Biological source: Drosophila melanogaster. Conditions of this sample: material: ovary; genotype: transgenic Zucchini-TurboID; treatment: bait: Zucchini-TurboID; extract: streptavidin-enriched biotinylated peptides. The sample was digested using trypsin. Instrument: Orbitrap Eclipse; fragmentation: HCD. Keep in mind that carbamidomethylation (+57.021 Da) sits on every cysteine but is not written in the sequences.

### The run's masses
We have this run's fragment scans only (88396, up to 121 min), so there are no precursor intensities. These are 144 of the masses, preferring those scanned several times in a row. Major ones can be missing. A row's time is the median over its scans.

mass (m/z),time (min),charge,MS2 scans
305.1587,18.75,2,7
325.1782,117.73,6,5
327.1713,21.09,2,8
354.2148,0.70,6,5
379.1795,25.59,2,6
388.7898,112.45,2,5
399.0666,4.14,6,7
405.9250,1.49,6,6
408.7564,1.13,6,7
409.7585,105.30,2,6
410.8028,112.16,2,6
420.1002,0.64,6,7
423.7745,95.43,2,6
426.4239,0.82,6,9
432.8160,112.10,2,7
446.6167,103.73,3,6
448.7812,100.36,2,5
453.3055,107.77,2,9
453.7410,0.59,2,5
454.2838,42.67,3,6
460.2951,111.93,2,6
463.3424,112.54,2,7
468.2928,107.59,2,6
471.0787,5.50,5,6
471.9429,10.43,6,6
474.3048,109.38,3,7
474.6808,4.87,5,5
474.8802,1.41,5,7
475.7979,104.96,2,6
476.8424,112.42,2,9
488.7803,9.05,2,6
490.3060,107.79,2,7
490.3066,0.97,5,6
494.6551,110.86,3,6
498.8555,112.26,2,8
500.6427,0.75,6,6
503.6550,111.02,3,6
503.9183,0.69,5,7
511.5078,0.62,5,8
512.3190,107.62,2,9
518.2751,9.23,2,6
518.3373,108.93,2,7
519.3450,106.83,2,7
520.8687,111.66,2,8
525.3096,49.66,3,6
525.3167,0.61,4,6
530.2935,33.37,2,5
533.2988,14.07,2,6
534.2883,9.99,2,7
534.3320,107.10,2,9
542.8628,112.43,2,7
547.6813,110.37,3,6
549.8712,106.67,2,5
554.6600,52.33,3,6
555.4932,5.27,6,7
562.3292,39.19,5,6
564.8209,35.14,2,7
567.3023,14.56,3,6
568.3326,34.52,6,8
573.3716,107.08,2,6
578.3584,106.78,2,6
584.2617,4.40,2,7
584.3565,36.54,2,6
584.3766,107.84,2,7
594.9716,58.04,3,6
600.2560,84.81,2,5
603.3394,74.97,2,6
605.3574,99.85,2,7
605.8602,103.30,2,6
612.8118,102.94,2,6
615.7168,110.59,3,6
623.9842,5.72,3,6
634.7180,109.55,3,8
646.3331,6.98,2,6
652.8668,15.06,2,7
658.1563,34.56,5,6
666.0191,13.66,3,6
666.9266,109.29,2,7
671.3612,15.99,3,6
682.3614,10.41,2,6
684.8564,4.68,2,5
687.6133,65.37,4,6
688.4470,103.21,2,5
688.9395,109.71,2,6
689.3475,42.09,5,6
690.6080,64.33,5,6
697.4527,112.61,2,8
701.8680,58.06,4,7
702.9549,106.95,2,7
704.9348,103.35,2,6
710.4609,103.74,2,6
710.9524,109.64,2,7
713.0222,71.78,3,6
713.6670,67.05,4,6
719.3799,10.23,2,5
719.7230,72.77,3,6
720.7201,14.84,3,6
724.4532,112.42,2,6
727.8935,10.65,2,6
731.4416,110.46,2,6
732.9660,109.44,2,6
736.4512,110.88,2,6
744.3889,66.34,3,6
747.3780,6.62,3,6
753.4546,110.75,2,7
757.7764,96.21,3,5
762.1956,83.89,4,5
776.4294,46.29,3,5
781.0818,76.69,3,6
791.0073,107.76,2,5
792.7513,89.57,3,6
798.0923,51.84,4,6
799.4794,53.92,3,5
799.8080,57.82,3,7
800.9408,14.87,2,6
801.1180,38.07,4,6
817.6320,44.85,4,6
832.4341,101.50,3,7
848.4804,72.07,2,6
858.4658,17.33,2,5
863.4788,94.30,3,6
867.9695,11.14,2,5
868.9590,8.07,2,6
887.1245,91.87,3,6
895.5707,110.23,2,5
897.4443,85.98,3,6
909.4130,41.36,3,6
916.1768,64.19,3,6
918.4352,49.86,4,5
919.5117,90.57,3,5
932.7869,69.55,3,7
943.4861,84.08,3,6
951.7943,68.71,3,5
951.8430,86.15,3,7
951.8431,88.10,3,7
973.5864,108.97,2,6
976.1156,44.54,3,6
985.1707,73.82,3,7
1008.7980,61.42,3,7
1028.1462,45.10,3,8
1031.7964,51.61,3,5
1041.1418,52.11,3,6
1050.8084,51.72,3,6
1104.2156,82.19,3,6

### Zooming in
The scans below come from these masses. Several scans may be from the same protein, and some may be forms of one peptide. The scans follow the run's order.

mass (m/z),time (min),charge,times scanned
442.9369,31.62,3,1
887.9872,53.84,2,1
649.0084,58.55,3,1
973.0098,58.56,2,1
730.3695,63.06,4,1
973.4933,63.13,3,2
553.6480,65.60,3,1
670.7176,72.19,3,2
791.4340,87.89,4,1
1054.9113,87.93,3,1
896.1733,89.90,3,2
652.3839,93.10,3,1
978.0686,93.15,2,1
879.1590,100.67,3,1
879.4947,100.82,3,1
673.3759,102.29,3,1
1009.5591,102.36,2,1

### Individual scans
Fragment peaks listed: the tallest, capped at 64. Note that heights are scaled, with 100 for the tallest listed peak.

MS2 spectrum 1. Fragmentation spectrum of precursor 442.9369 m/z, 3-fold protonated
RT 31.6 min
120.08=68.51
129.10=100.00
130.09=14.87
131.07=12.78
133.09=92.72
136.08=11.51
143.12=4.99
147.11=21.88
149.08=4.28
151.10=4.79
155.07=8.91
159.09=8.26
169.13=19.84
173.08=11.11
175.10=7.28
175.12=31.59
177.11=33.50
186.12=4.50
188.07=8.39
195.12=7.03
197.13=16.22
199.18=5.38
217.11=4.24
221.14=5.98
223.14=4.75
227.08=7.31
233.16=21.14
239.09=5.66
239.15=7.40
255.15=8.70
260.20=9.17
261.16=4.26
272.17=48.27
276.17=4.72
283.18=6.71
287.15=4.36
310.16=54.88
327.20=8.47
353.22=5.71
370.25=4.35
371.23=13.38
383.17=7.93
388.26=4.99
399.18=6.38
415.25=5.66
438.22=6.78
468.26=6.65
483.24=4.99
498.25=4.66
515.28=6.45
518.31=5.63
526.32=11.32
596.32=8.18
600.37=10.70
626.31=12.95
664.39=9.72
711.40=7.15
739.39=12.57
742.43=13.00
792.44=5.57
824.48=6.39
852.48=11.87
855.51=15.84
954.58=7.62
Assigned peaks: 147.11 y1 | 260.20 y2 | 388.26 y3 | 742.43 y4 | 855.51 y5 | 954.58 y6 | 526.32 y7(2+) | 276.17 b2 | 129.10 y1-18 | 130.09 y1-17 | 370.25 y3-18 | 371.23 y3-17 | 596.32 LK(+226.08)Q internal | 664.39 PVLK(+226.08) internal | 792.44 PVLK(+226.08)Q internal | 120.08 imm F
Likeliest peptide: FKPVLK(+226.08)QLK (90%)
Protein: Diamond (dind, E2QCZ3)

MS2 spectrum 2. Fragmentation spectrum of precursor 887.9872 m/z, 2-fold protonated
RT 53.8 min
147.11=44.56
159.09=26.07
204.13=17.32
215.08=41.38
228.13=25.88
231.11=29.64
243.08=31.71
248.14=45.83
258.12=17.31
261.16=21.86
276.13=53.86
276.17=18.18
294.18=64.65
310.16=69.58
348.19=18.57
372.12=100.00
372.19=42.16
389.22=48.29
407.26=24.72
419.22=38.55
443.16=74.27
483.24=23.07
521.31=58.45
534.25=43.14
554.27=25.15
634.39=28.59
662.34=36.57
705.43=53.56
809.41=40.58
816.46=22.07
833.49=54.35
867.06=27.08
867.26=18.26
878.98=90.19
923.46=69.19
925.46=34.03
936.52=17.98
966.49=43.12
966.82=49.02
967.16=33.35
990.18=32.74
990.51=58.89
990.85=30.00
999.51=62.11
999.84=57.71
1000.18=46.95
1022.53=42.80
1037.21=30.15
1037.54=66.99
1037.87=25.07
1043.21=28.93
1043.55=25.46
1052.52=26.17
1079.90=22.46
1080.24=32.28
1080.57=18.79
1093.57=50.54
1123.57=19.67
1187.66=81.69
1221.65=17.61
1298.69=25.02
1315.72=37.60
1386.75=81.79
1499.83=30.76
Assigned peaks: 147.11 y1 | 294.18 y2 | 407.26 y3 | 521.31 y4 | 634.39 y5 | 705.43 y6 | 833.49 y7 | 1187.66 y8 | 1315.72 y9 | 1386.75 y10 | 1499.83 y11 | 276.13 b2 | 389.22 b3 | 276.17 y2-18 | 816.46 y7-17 | 1298.69 y9-17 | 258.12 b2-18 | 372.19 b3-17 | 925.46 b6-17 | 1052.52 b7-18 | 1123.57 b8-18 | 248.14 a2 | 878.98 precursor-18(2+) | 554.27 AQK(+226.08) internal
Likeliest peptide: QFLAQK(+226.08)QAINLFK (90%)
Protein: Diamond (dind, E2QCZ3)

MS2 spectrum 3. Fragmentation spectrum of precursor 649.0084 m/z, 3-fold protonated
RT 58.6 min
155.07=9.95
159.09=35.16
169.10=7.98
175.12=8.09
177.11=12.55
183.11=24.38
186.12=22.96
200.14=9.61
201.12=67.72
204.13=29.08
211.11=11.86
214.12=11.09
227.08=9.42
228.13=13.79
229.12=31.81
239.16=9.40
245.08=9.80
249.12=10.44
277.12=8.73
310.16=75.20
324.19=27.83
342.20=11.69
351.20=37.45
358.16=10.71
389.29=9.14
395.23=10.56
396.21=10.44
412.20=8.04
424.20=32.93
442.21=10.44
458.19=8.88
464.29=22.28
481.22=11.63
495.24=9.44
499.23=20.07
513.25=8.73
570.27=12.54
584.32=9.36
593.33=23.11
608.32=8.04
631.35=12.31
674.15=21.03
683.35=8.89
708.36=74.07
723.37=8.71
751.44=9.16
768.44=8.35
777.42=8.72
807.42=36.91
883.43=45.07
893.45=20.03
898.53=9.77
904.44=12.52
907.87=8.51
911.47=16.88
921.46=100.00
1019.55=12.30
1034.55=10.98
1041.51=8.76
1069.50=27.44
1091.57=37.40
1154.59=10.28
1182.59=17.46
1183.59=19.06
Assigned peaks: 204.13 y2 | 351.20 y3 | 464.29 y4 | 593.33 y5 | 708.36 y6 | 807.42 y7 | 921.46 y8 | 1034.55 y9 | 1091.57 y10 | 723.37 y11(2+) | 229.12 b2 | 342.20 b3 | 911.47 b7 | 186.12 y2-18 | 904.44 y8-17 | 211.11 b2-18 | 324.19 b3-18 | 395.23 b4-18 | 893.45 b7-18 | 201.12 a2 | 200.14 IN-28 internal | 214.12 NV internal | 228.13 IN internal | 245.08 DE internal | 358.16 DEL internal | 412.20 K(+226.08)G internal | 424.20 SK(+226.08)-18 internal | 442.21 SK(+226.08) internal | 458.19 NVDE internal | 481.22 SK(+226.08)G-18 internal | 495.24 ASK(+226.08)-18 internal | 499.23 SK(+226.08)G internal | 513.25 ASK(+226.08) internal | 570.27 ASK(+226.08)G internal
Likeliest peptide: EVLASK(+226.08)GINVDELFGK (90%)
Protein: Diamond (dind, E2QCZ3)

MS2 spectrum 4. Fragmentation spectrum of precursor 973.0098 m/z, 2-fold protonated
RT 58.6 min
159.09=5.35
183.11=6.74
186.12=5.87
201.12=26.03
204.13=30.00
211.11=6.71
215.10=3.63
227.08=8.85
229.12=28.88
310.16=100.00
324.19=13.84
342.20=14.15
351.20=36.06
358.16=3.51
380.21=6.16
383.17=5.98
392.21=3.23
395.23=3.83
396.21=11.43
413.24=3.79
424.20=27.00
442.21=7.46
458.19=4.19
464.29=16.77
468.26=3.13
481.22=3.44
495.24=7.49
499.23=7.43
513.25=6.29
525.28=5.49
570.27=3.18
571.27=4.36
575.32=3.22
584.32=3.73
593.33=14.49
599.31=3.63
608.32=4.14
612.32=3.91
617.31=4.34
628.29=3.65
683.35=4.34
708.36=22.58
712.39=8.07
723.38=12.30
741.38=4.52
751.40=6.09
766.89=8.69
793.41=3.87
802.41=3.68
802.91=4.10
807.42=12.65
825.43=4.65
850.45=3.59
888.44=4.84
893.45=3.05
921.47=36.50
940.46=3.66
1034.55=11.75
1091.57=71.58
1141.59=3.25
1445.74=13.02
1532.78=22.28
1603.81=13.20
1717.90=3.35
The same neutral mass as scan 3, in a different charge state and at about the same time. The peaks in common include that scan's y4, y5, y6, y7, y8, y9, y10 and y11(2+).
Assigned peaks: 204.13 y2 | 351.20 y3 | 464.29 y4 | 593.33 y5 | 708.36 y6 | 807.42 y7 | 921.47 y8 | 1034.55 y9 | 1091.57 y10 | 1445.74 y11 | 723.38 y11(2+) | 1532.78 y12 | 766.89 y12(2+) | 1603.81 y13 | 802.41 y13(2+) | 229.12 b2 | 342.20 b3 | 413.24 b4 | 186.12 y2-18 | 575.32 y5-18 | 793.41 y13-18(2+) | 211.11 b2-18 | 324.19 b3-18 | 395.23 b4-18 | 893.45 b7-18 | 201.12 a2 | 215.10 VD internal | 358.16 DEL internal | 424.20 SK(+226.08)-18 internal | 442.21 SK(+226.08) internal | 458.19 NVDE internal | 481.22 SK(+226.08)G-18 internal | 495.24 ASK(+226.08)-18 internal | 499.23 SK(+226.08)G internal | 513.25 ASK(+226.08) internal | 525.28 K(+226.08)GI internal | 570.27 ASK(+226.08)G internal | 612.32 SK(+226.08)GI internal | 802.91 y13(2+) iso1
Likeliest peptide: EVLASK(+226.08)GINVDELFGK (90%)
Protein: Diamond (dind, E2QCZ3)

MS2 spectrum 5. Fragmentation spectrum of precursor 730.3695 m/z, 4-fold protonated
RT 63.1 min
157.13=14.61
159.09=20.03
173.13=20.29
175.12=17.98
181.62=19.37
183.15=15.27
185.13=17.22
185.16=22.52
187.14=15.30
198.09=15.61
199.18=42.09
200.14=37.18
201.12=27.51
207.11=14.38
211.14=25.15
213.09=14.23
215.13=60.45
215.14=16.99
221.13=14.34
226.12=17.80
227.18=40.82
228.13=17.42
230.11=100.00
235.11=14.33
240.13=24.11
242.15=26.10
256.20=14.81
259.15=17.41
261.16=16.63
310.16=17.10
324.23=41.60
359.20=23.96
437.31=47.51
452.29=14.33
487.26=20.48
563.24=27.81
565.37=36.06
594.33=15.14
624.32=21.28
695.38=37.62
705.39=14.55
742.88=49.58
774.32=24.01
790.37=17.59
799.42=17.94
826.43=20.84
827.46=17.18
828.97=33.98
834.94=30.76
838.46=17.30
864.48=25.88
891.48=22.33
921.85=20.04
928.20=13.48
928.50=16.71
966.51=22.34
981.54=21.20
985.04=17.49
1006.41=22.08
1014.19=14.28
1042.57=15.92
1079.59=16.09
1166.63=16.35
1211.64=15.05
Assigned peaks: 175.12 y1 | 359.20 y3 | 487.26 y4 | 624.32 y5 | 838.46 y7 | 966.51 y8 | 1079.59 y9 | 1166.63 y10 | 742.88 y13(2+) | 799.42 y14(2+) | 834.94 y15(2+) | 891.48 y16(2+) | 774.32 b8 | 826.43 y15-17(2+) | 1006.41 b10-18 | 242.15 ALG internal
Likeliest peptide: NPSTSTDAYSLIALGNFSLQTLHQPSR (99%)
Protein: Ctr9, isoform A (Ctr9, Q7K0X3)

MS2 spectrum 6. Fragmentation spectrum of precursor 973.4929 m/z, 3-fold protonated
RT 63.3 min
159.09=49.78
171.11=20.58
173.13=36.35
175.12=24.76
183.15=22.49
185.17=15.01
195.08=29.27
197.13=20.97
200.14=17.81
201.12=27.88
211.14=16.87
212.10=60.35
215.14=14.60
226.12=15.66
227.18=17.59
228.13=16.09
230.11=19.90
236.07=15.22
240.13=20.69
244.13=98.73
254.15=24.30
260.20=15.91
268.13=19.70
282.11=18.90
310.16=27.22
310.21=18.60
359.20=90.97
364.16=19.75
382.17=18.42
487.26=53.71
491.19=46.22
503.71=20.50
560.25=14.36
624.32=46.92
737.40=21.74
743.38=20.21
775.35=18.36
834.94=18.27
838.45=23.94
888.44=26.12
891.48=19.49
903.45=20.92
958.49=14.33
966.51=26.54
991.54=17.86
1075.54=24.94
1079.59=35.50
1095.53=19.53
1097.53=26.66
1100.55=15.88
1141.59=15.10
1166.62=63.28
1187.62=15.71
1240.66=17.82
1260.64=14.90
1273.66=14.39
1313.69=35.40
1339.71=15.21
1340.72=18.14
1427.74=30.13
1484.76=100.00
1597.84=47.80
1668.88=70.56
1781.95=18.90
The same neutral mass as scan 5, in a different charge state and at about the same time. Recurring here: scan 5's y4, y5, y7, y8, y9, y10, y15(2+) and y16(2+).
Assigned peaks: 175.12 y1 | 359.20 y3 | 487.26 y4 | 624.32 y5 | 737.40 y6 | 838.45 y7 | 966.51 y8 | 1079.59 y9 | 1166.62 y10 | 1313.69 y11 | 1427.74 y12 | 1484.76 y13 | 1597.84 y14 | 1668.88 y15 | 834.94 y15(2+) | 1781.95 y16 | 891.48 y16(2+) | 991.54 y18(2+) | 212.10 b2 | 195.08 b2-17 | 282.11 b3-17 | 382.17 b4-18 | 171.11 LG internal | 173.13 SL-28 internal | 197.13 TL-18 internal | 201.12 SL internal | 215.14 TL internal | 226.12 QP internal | 227.18 LI internal | 230.11 QT internal
Likeliest peptide: NPSTSTDAYSLIALGNFSLQTLHQPSR (99%)
Protein: Ctr9, isoform A (Ctr9, Q7K0X3)

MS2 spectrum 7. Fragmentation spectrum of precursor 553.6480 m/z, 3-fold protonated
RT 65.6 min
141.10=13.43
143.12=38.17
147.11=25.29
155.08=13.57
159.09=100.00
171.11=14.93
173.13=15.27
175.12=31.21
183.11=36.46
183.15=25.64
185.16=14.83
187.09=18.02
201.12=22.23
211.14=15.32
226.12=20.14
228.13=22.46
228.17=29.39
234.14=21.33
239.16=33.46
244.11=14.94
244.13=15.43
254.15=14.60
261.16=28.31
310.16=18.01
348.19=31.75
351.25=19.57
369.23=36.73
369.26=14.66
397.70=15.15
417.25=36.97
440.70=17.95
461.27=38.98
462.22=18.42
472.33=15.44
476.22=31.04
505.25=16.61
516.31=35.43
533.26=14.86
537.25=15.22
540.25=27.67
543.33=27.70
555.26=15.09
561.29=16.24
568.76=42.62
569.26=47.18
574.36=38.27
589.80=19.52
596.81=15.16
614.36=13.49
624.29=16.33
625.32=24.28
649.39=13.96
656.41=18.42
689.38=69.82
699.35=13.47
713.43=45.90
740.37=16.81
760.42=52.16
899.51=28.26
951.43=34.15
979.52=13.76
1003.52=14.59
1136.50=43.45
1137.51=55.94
Assigned peaks: 147.11 y1 | 234.14 y2 | 348.19 y3 | 461.27 y4 | 574.36 y5 | 689.38 y6 | 760.42 y7 | 1003.52 y9 | 543.33 b5 | 656.41 b6 | 713.43 b7 | 899.51 b8 | 159.09 imm W
Likeliest peptide: KPGIFLGWADLLNSK (99%)
Protein: Protein I'm not dead yet (Indy, Q9VVT2)

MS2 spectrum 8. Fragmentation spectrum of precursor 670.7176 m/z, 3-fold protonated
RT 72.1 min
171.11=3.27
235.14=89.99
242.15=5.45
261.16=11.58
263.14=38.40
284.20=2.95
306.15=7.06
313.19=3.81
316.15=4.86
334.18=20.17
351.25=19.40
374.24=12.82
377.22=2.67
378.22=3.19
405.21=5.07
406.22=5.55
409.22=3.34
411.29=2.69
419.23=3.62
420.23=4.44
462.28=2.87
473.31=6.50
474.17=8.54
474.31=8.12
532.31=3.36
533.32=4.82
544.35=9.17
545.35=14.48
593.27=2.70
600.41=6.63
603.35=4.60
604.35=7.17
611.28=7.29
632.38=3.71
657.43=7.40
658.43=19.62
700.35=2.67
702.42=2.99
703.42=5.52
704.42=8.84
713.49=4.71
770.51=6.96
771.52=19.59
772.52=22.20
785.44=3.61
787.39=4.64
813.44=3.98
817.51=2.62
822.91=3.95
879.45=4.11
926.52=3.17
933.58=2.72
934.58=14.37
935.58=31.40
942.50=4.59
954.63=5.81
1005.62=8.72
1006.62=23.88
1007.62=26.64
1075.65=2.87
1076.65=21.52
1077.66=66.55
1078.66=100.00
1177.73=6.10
Assigned peaks: 600.41 y6 | 713.49 y7 | 954.63 y10 | 313.19 b3
Likeliest peptide: ALQLDQQCVGALIGLAVLK (60%)
Protein: Ctr9, isoform A (Ctr9, Q7K0X3), if the peptide is right

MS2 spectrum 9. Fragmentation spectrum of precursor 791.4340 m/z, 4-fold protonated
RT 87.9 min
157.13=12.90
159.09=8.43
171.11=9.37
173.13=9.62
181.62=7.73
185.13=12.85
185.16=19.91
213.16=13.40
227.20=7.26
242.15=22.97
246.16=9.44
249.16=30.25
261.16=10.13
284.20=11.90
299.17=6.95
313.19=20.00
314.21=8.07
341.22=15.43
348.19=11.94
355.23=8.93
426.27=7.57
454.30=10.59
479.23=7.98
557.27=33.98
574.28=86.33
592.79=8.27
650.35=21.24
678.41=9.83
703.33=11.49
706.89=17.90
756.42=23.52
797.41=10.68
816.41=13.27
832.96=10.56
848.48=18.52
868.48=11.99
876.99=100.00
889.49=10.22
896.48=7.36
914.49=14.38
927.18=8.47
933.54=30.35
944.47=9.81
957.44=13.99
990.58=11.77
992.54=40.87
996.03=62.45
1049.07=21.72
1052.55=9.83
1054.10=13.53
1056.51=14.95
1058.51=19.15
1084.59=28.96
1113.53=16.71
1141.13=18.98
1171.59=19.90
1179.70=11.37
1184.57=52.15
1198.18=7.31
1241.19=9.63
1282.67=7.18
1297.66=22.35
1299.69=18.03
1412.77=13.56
Assigned peaks: 261.16 y2 | 348.19 y3 | 574.28 y5 | 703.33 y6 | 816.41 y7 | 944.47 y8 | 1058.51 y9 | 1171.59 y10 | 1299.69 y11 | 650.35 y11(2+) | 1412.77 y12 | 706.89 y12(2+) | 756.42 y13(2+) | 848.48 y15(2+) | 876.99 y16(2+) | 933.54 y17(2+) | 1054.10 y20(2+) | 185.13 b2 | 313.19 b3 | 426.27 b4 | 797.41 b7 | 957.44 b8 | 1056.51 b9 | 1113.53 b10 | 1184.57 b11 | 1297.66 b12 | 1282.67 y11-17 | 868.48 y16-17(2+) | 157.13 a2 | 171.11 IG internal | 185.16 VL-28 internal | 213.16 VL internal | 242.15 LQ internal | 284.20 LIG internal | 341.22 VGAL internal | 355.23 LQL internal
Likeliest peptide: ALQLDQQCVGALIGLAVLKLNQLEPESNK (99%)
Protein: Ctr9, isoform A (Ctr9, Q7K0X3)

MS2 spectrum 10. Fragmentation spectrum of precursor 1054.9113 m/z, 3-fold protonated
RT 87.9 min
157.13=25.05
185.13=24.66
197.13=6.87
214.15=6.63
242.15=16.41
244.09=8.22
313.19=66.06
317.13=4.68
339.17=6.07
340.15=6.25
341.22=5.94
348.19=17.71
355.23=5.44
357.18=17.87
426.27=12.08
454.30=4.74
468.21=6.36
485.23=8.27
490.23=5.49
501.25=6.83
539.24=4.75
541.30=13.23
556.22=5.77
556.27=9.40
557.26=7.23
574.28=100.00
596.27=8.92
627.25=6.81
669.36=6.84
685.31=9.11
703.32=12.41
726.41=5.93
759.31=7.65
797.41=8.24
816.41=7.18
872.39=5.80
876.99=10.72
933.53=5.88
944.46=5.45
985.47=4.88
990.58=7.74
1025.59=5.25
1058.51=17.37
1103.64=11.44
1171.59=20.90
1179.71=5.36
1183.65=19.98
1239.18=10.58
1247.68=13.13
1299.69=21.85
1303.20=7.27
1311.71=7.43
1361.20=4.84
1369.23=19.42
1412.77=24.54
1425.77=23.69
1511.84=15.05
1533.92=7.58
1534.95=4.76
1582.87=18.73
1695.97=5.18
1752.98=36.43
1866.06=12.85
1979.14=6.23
Same neutral mass as scan 9, at another charge and at about the same time. Shared peaks include that scan's y7, y8, y9, y10, y11, y12, y16(2+) and y17(2+).
Assigned peaks: 348.19 y3 | 574.28 y5 | 703.32 y6 | 816.41 y7 | 944.46 y8 | 1058.51 y9 | 1171.59 y10 | 1299.69 y11 | 1412.77 y12 | 1511.84 y13 | 1582.87 y14 | 1695.97 y15 | 1752.98 y16 | 876.99 y16(2+) | 1866.06 y17 | 933.53 y17(2+) | 1979.14 y18 | 1025.59 y19(2+) | 1103.64 y21(2+) | 1183.65 y22(2+) | 1247.68 y23(2+) | 1311.71 y24(2+) | 1369.23 y25(2+) | 1425.77 y26(2+) | 185.13 b2 | 313.19 b3 | 426.27 b4 | 541.30 b5 | 669.36 b6 | 797.41 b7 | 556.27 y5-18 | 557.26 y5-17 | 685.31 y6-18 | 1239.18 y23-17(2+) | 1303.20 y24-17(2+) | 157.13 a2 | 214.15 LQ-28 internal | 242.15 LQ internal | 244.09 DQ internal | 317.13 CVG internal | 341.22 VGAL internal | 355.23 LQL internal | 357.18 QLD internal | 485.23 QLDQ internal
Likeliest peptide: ALQLDQQCVGALIGLAVLKLNQLEPESNK (99%)
Protein: Ctr9, isoform A (Ctr9, Q7K0X3)

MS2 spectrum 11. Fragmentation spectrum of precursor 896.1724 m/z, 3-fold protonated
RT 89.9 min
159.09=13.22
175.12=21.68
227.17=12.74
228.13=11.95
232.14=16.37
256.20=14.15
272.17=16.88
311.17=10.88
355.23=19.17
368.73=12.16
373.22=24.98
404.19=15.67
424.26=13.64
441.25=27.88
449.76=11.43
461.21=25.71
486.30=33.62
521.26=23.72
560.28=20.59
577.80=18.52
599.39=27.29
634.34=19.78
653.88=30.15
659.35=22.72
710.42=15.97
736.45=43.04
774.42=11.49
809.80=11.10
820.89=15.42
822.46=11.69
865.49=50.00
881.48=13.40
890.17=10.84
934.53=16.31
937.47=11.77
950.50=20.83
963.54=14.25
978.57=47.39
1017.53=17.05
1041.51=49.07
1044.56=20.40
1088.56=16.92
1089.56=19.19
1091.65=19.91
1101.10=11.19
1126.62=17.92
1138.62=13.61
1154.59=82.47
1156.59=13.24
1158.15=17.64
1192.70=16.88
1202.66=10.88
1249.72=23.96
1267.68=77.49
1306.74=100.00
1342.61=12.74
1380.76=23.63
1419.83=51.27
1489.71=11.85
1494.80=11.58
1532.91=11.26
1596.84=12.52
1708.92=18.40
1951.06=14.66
Assigned peaks: 175.12 y1 | 272.17 y2 | 373.22 y3 | 486.30 y4 | 599.39 y5 | 736.45 y6 | 368.73 y6(2+) | 865.49 y7 | 978.57 y8 | 1091.65 y9 | 1192.70 y10 | 1249.72 y11 | 1306.74 y12 | 653.88 y12(2+) | 1419.83 y13 | 710.42 y13(2+) | 1532.91 y14 | 881.48 b8 | 441.25 b8(2+) | 1041.51 b9 | 521.26 b9(2+) | 1154.59 b10 | 577.80 b10(2+) | 1267.68 b11 | 634.34 b11(2+) | 1380.76 b12 | 1494.80 b14 | 1708.92 b16 | 1951.06 b18 | 1044.56 b19(2+) | 1101.10 b20(2+) | 890.17 precursor-18(3+) | 227.17 LL internal | 228.13 LGG internal
Likeliest peptide: (-17.03)-QLLTTRNACLILGGTLLEHLITPR (99%)
Protein: Diamond (dind, E2QCZ3)

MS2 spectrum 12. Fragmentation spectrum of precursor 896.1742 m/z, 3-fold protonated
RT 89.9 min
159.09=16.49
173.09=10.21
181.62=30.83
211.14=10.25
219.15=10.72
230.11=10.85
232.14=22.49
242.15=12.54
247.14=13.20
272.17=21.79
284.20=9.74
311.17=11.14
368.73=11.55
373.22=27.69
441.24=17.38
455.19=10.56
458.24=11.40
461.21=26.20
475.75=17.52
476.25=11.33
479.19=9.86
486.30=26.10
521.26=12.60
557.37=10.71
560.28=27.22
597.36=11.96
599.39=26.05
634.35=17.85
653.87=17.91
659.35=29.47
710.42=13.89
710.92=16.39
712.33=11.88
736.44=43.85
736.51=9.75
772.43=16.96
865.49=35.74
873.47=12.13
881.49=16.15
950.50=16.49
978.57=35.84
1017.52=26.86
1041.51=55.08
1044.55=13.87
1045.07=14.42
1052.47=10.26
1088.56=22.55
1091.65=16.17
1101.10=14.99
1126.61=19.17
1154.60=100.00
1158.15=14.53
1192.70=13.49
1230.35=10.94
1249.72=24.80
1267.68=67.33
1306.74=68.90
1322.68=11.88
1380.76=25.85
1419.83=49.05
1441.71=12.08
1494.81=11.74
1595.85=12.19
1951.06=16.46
The same precursor as scan 11 and at about the same time. Shared peaks include scan 11's y8, y9, y10, y11, y12, y12(2+), y13 and y13(2+).
Assigned peaks: 272.17 y2 | 373.22 y3 | 486.30 y4 | 599.39 y5 | 736.44 y6 | 368.73 y6(2+) | 865.49 y7 | 978.57 y8 | 1091.65 y9 | 1192.70 y10 | 1249.72 y11 | 1306.74 y12 | 653.87 y12(2+) | 1419.83 y13 | 710.42 y13(2+) | 881.49 b8 | 441.24 b8(2+) | 1041.51 b9 | 521.26 b9(2+) | 1154.60 b10 | 1267.68 b11 | 634.35 b11(2+) | 1380.76 b12 | 1494.81 b14 | 1595.85 b15 | 1951.06 b18 | 1044.55 b19(2+) | 1101.10 b20(2+) | 1126.61 a10 | 284.20 ILG internal | 710.92 y13(2+) iso1
Likeliest peptide: (-17.03)-QLLTTRNACLILGGTLLEHLITPR (99%)
Protein: Diamond (dind, E2QCZ3)

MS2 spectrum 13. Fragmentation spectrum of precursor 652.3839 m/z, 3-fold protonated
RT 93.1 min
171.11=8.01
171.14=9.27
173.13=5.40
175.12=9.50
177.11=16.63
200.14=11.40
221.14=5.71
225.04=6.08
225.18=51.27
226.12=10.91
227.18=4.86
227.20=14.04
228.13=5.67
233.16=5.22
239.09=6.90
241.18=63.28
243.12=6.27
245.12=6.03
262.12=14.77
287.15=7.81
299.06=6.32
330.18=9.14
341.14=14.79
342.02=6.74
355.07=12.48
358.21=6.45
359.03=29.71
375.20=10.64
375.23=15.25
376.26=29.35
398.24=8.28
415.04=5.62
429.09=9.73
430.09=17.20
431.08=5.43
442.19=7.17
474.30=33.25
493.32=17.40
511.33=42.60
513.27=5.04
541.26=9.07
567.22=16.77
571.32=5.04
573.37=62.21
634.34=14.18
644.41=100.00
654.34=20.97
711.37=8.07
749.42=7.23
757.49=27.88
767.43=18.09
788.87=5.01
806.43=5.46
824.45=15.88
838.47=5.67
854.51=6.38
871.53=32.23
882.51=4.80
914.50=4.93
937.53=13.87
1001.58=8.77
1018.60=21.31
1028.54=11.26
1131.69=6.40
Assigned peaks: 175.12 y1 | 375.23 y3 | 474.30 y4 | 573.37 y5 | 644.41 y6 | 757.49 y7 | 871.53 y8 | 1018.60 y9 | 1131.69 y10 | 171.11 b2 | 711.37 b7 | 824.45 b8 | 937.53 b9 | 245.12 y2-17 | 358.21 y3-17 | 854.51 y8-17 | 1001.58 y9-17 | 806.43 b8-18 | 341.14 PQD internal | 375.20 LFN internal | 398.24 NIAV internal | 442.19 PQDT internal | 541.26 PQDTV internal | 654.34 PQDTVL internal
Likeliest peptide: VAPQDTVLLFNIAVVLSR (99%)
Protein: Ctr9, isoform A (Ctr9, Q7K0X3)

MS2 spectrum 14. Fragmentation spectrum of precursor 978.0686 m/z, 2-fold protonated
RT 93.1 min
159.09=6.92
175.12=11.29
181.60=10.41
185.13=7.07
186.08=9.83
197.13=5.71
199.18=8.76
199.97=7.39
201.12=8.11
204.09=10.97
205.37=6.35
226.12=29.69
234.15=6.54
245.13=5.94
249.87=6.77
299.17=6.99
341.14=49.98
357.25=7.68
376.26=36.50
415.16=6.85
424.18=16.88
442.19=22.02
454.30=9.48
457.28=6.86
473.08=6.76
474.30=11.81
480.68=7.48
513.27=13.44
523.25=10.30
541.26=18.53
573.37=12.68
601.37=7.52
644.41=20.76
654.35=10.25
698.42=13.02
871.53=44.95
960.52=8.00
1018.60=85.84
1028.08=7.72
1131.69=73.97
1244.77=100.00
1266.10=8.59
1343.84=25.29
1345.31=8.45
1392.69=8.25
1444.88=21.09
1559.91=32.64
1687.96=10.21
Same neutral mass as scan 13, at another charge and at about the same time. Shared peaks include scan 13's y1, y4, y5, y6, y8, y9 and y10.
Assigned peaks: 175.12 y1 | 474.30 y4 | 573.37 y5 | 644.41 y6 | 871.53 y8 | 1018.60 y9 | 1131.69 y10 | 1244.77 y11 | 1343.84 y12 | 1444.88 y13 | 1559.91 y14 | 1687.96 y15 | 245.13 y2-17 | 185.13 IA internal | 201.12 TV internal | 226.12 PQ internal | 299.17 NIA internal | 341.14 PQD internal | 442.19 PQDT internal | 541.26 PQDTV internal | 654.35 PQDTVL internal
Likeliest peptide: VAPQDTVLLFNIAVVLSR (99%)
Protein: Ctr9, isoform A (Ctr9, Q7K0X3)

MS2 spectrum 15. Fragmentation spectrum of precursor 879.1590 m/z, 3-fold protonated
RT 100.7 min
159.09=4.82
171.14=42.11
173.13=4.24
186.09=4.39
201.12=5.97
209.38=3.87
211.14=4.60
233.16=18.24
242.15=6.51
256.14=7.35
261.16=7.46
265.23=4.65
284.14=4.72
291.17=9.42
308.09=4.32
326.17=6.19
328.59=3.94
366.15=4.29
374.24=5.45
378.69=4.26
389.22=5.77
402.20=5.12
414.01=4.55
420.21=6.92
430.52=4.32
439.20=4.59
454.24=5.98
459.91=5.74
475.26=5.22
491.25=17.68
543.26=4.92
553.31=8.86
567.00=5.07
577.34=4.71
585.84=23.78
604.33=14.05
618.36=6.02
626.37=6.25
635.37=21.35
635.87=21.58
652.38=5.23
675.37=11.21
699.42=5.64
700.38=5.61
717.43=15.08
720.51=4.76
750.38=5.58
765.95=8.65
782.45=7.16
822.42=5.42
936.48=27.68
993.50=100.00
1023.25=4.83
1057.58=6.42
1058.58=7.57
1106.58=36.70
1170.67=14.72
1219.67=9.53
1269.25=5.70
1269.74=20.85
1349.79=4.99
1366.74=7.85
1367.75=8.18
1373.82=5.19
Assigned peaks: 291.17 y3 | 420.21 y4 | 491.25 y5 | 604.33 y6 | 675.37 y7 | 936.48 y10 | 993.50 y11 | 1106.58 y12 | 1219.67 y13 | 1366.74 y14 | 261.16 b2 | 389.22 b3 | 618.36 b5 | 717.43 b6 | 1057.58 b9 | 1170.67 b10 | 585.84 b10(2+) | 1269.74 b11 | 635.37 b11(2+) | 402.20 y4-18 | 699.42 b6-18 | 626.37 b11-18(2+) | 233.16 a2 | 242.15 IQ internal | 256.14 PW-28 internal | 284.14 PW internal | 374.24 FLL internal | 454.24 PWGL internal | 553.31 PWGLV internal | 700.38 PWGLVF internal | 159.09 imm W | 635.87 b11(2+) iso1 | 1058.58 b9 iso1 | 1367.75 y14 iso1
Likeliest peptide: FIQTKVPWGLVFLLGGGFALAEGSK (99%)
Protein: Protein I'm not dead yet (Indy, Q9VVT2)

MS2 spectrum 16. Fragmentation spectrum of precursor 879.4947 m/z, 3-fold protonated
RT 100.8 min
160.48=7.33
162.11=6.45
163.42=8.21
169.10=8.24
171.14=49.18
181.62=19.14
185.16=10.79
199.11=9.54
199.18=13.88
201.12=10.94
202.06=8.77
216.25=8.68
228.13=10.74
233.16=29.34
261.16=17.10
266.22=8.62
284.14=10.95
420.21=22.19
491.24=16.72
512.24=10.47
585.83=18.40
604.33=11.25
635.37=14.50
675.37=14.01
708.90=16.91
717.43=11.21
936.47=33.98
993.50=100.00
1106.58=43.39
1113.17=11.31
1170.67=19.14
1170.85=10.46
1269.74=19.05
Assigned peaks: 420.21 y4 | 491.24 y5 | 604.33 y6 | 675.37 y7 | 936.47 y10 | 993.50 y11 | 1106.58 y12 | 261.16 b2 | 717.43 b6 | 1170.67 b10 | 585.83 b10(2+) | 1269.74 b11 | 635.37 b11(2+) | 708.90 b12(2+) | 233.16 a2 | 228.13 LGG internal | 284.14 PW internal
Likeliest peptide: FIQTKVPWGLVFLLGGGFALAEGSK picked at isotope +1 (99%)
Protein: Protein I'm not dead yet (Indy, Q9VVT2)

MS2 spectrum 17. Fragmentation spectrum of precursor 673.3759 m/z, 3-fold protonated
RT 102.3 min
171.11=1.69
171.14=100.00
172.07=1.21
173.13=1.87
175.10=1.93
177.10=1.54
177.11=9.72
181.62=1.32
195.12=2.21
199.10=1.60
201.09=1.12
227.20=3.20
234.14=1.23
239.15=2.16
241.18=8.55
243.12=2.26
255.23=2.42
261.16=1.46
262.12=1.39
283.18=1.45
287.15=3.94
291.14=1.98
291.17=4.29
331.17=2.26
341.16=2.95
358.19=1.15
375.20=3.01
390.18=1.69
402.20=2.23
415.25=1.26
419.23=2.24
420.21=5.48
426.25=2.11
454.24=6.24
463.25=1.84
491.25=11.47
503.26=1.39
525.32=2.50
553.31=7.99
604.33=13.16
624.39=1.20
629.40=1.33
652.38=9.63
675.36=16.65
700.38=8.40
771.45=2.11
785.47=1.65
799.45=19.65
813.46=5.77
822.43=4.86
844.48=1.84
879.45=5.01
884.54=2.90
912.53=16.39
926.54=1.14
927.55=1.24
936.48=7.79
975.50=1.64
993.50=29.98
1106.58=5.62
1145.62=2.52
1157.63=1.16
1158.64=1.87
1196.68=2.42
Relative to scan 15, this peptide measures about 617.35 Da lighter. Recurring here: that scan's y3, y4, y5, y6, y7, y10, y11 and y12. Moved by the same mass: that scan's b10 to 553.31 (b5 here), b11 to 652.38 (b6 here).
Assigned peaks: 234.14 y2 | 291.17 y3 | 420.21 y4 | 491.25 y5 | 604.33 y6 | 675.36 y7 | 822.43 y8 | 879.45 y9 | 936.48 y10 | 993.50 y11 | 1106.58 y12 | 553.31 b5 | 652.38 b6 | 799.45 b7 | 912.53 b8 | 1196.68 b12 | 402.20 y4-18 | 525.32 a5 | 624.39 a6 | 771.45 a7 | 884.54 a8 | 171.11 GL internal | 172.07 GGG internal | 201.09 AE internal | 261.16 FL internal | 262.12 GGF internal | 341.16 PWG internal | 454.24 PWGL internal | 700.38 PWGLVF internal
Likeliest peptide: VPWGLVFLLGGGFALAEGSK (99%)
Protein: Protein I'm not dead yet (Indy, Q9VVT2)

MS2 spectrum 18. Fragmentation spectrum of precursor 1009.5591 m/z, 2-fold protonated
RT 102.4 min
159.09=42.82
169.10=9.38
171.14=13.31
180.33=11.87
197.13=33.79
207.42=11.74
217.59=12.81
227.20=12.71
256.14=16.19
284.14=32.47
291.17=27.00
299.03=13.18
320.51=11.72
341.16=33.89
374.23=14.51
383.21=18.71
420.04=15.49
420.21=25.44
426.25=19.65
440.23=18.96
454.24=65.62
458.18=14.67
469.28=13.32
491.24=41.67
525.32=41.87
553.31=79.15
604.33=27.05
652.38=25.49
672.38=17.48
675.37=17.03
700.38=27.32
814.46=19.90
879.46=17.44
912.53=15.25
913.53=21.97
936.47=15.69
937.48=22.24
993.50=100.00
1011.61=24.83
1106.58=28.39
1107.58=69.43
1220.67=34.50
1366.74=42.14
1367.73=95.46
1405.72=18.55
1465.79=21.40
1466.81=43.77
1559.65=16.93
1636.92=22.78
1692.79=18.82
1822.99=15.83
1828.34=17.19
The same neutral mass as scan 17, in a different charge state and at about the same time. Shared peaks include that scan's y4, y5, y6, y7, y9, y10, y11 and y12.
Assigned peaks: 291.17 y3 | 420.21 y4 | 491.24 y5 | 604.33 y6 | 675.37 y7 | 879.46 y9 | 936.47 y10 | 993.50 y11 | 1106.58 y12 | 1366.74 y14 | 1465.79 y15 | 197.13 b2 | 383.21 b3 | 440.23 b4 | 553.31 b5 | 652.38 b6 | 912.53 b8 | 525.32 a5 | 256.14 PW-28 internal | 284.14 PW internal | 341.16 PWG internal | 454.24 PWGL internal | 700.38 PWGLVF internal | 159.09 imm W
Likeliest peptide: VPWGLVFLLGGGFALAEGSK (99%)
Protein: Protein I'm not dead yet (Indy, Q9VVT2)

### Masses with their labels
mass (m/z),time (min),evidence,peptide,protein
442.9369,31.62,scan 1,FKPVLK(+226.08)QLK,dind
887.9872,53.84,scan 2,QFLAQK(+226.08)QAINLFK,dind
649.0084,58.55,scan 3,EVLASK(+226.08)GINVDELFGK,dind
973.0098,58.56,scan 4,EVLASK(+226.08)GINVDELFGK,dind
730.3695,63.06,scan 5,NPSTSTDAYSLIALGNFSLQTLHQPSR,Ctr9
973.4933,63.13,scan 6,NPSTSTDAYSLIALGNFSLQTLHQPSR,Ctr9
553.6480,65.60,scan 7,KPGIFLGWADLLNSK,Indy
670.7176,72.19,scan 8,ALQLDQQCVGALIGLAVLK (uncertain),"Ctr9, if the peptide is right"
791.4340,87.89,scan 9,ALQLDQQCVGALIGLAVLKLNQLEPESNK,Ctr9
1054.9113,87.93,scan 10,ALQLDQQCVGALIGLAVLKLNQLEPESNK,Ctr9
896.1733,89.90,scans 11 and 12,(-17.03)-QLLTTRNACLILGGTLLEHLITPR,dind
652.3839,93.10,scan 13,VAPQDTVLLFNIAVVLSR,Ctr9
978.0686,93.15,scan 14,VAPQDTVLLFNIAVVLSR,Ctr9
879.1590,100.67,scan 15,FIQTKVPWGLVFLLGGGFALAEGSK,Indy
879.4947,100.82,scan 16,FIQTKVPWGLVFLLGGGFALAEGSK picked at isotope +1,Indy
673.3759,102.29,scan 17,VPWGLVFLLGGGFALAEGSK,Indy
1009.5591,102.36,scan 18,VPWGLVFLLGGGFALAEGSK,Indy

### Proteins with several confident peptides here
- Scans 1, 2, 3, 4, 11 and 12: 4 peptides of Diamond (dind, E2QCZ3). These scans cover residues 63-86, 467-475, 491-506 and 562-574 of its 592 residues.
- Scans 5, 6, 9, 10, 13 and 14: 3 peptides of Ctr9, isoform A (Ctr9, Q7K0X3). These scans cover residues 224-252, 594-620 and 746-763 of its 1150 residues. Scan 8 may belong here too.
- Scans 7, 15, 16, 17 and 18: 3 peptides of Protein I'm not dead yet (Indy, Q9VVT2). These scans cover residues 354-368 and 416-440 of its 590 residues.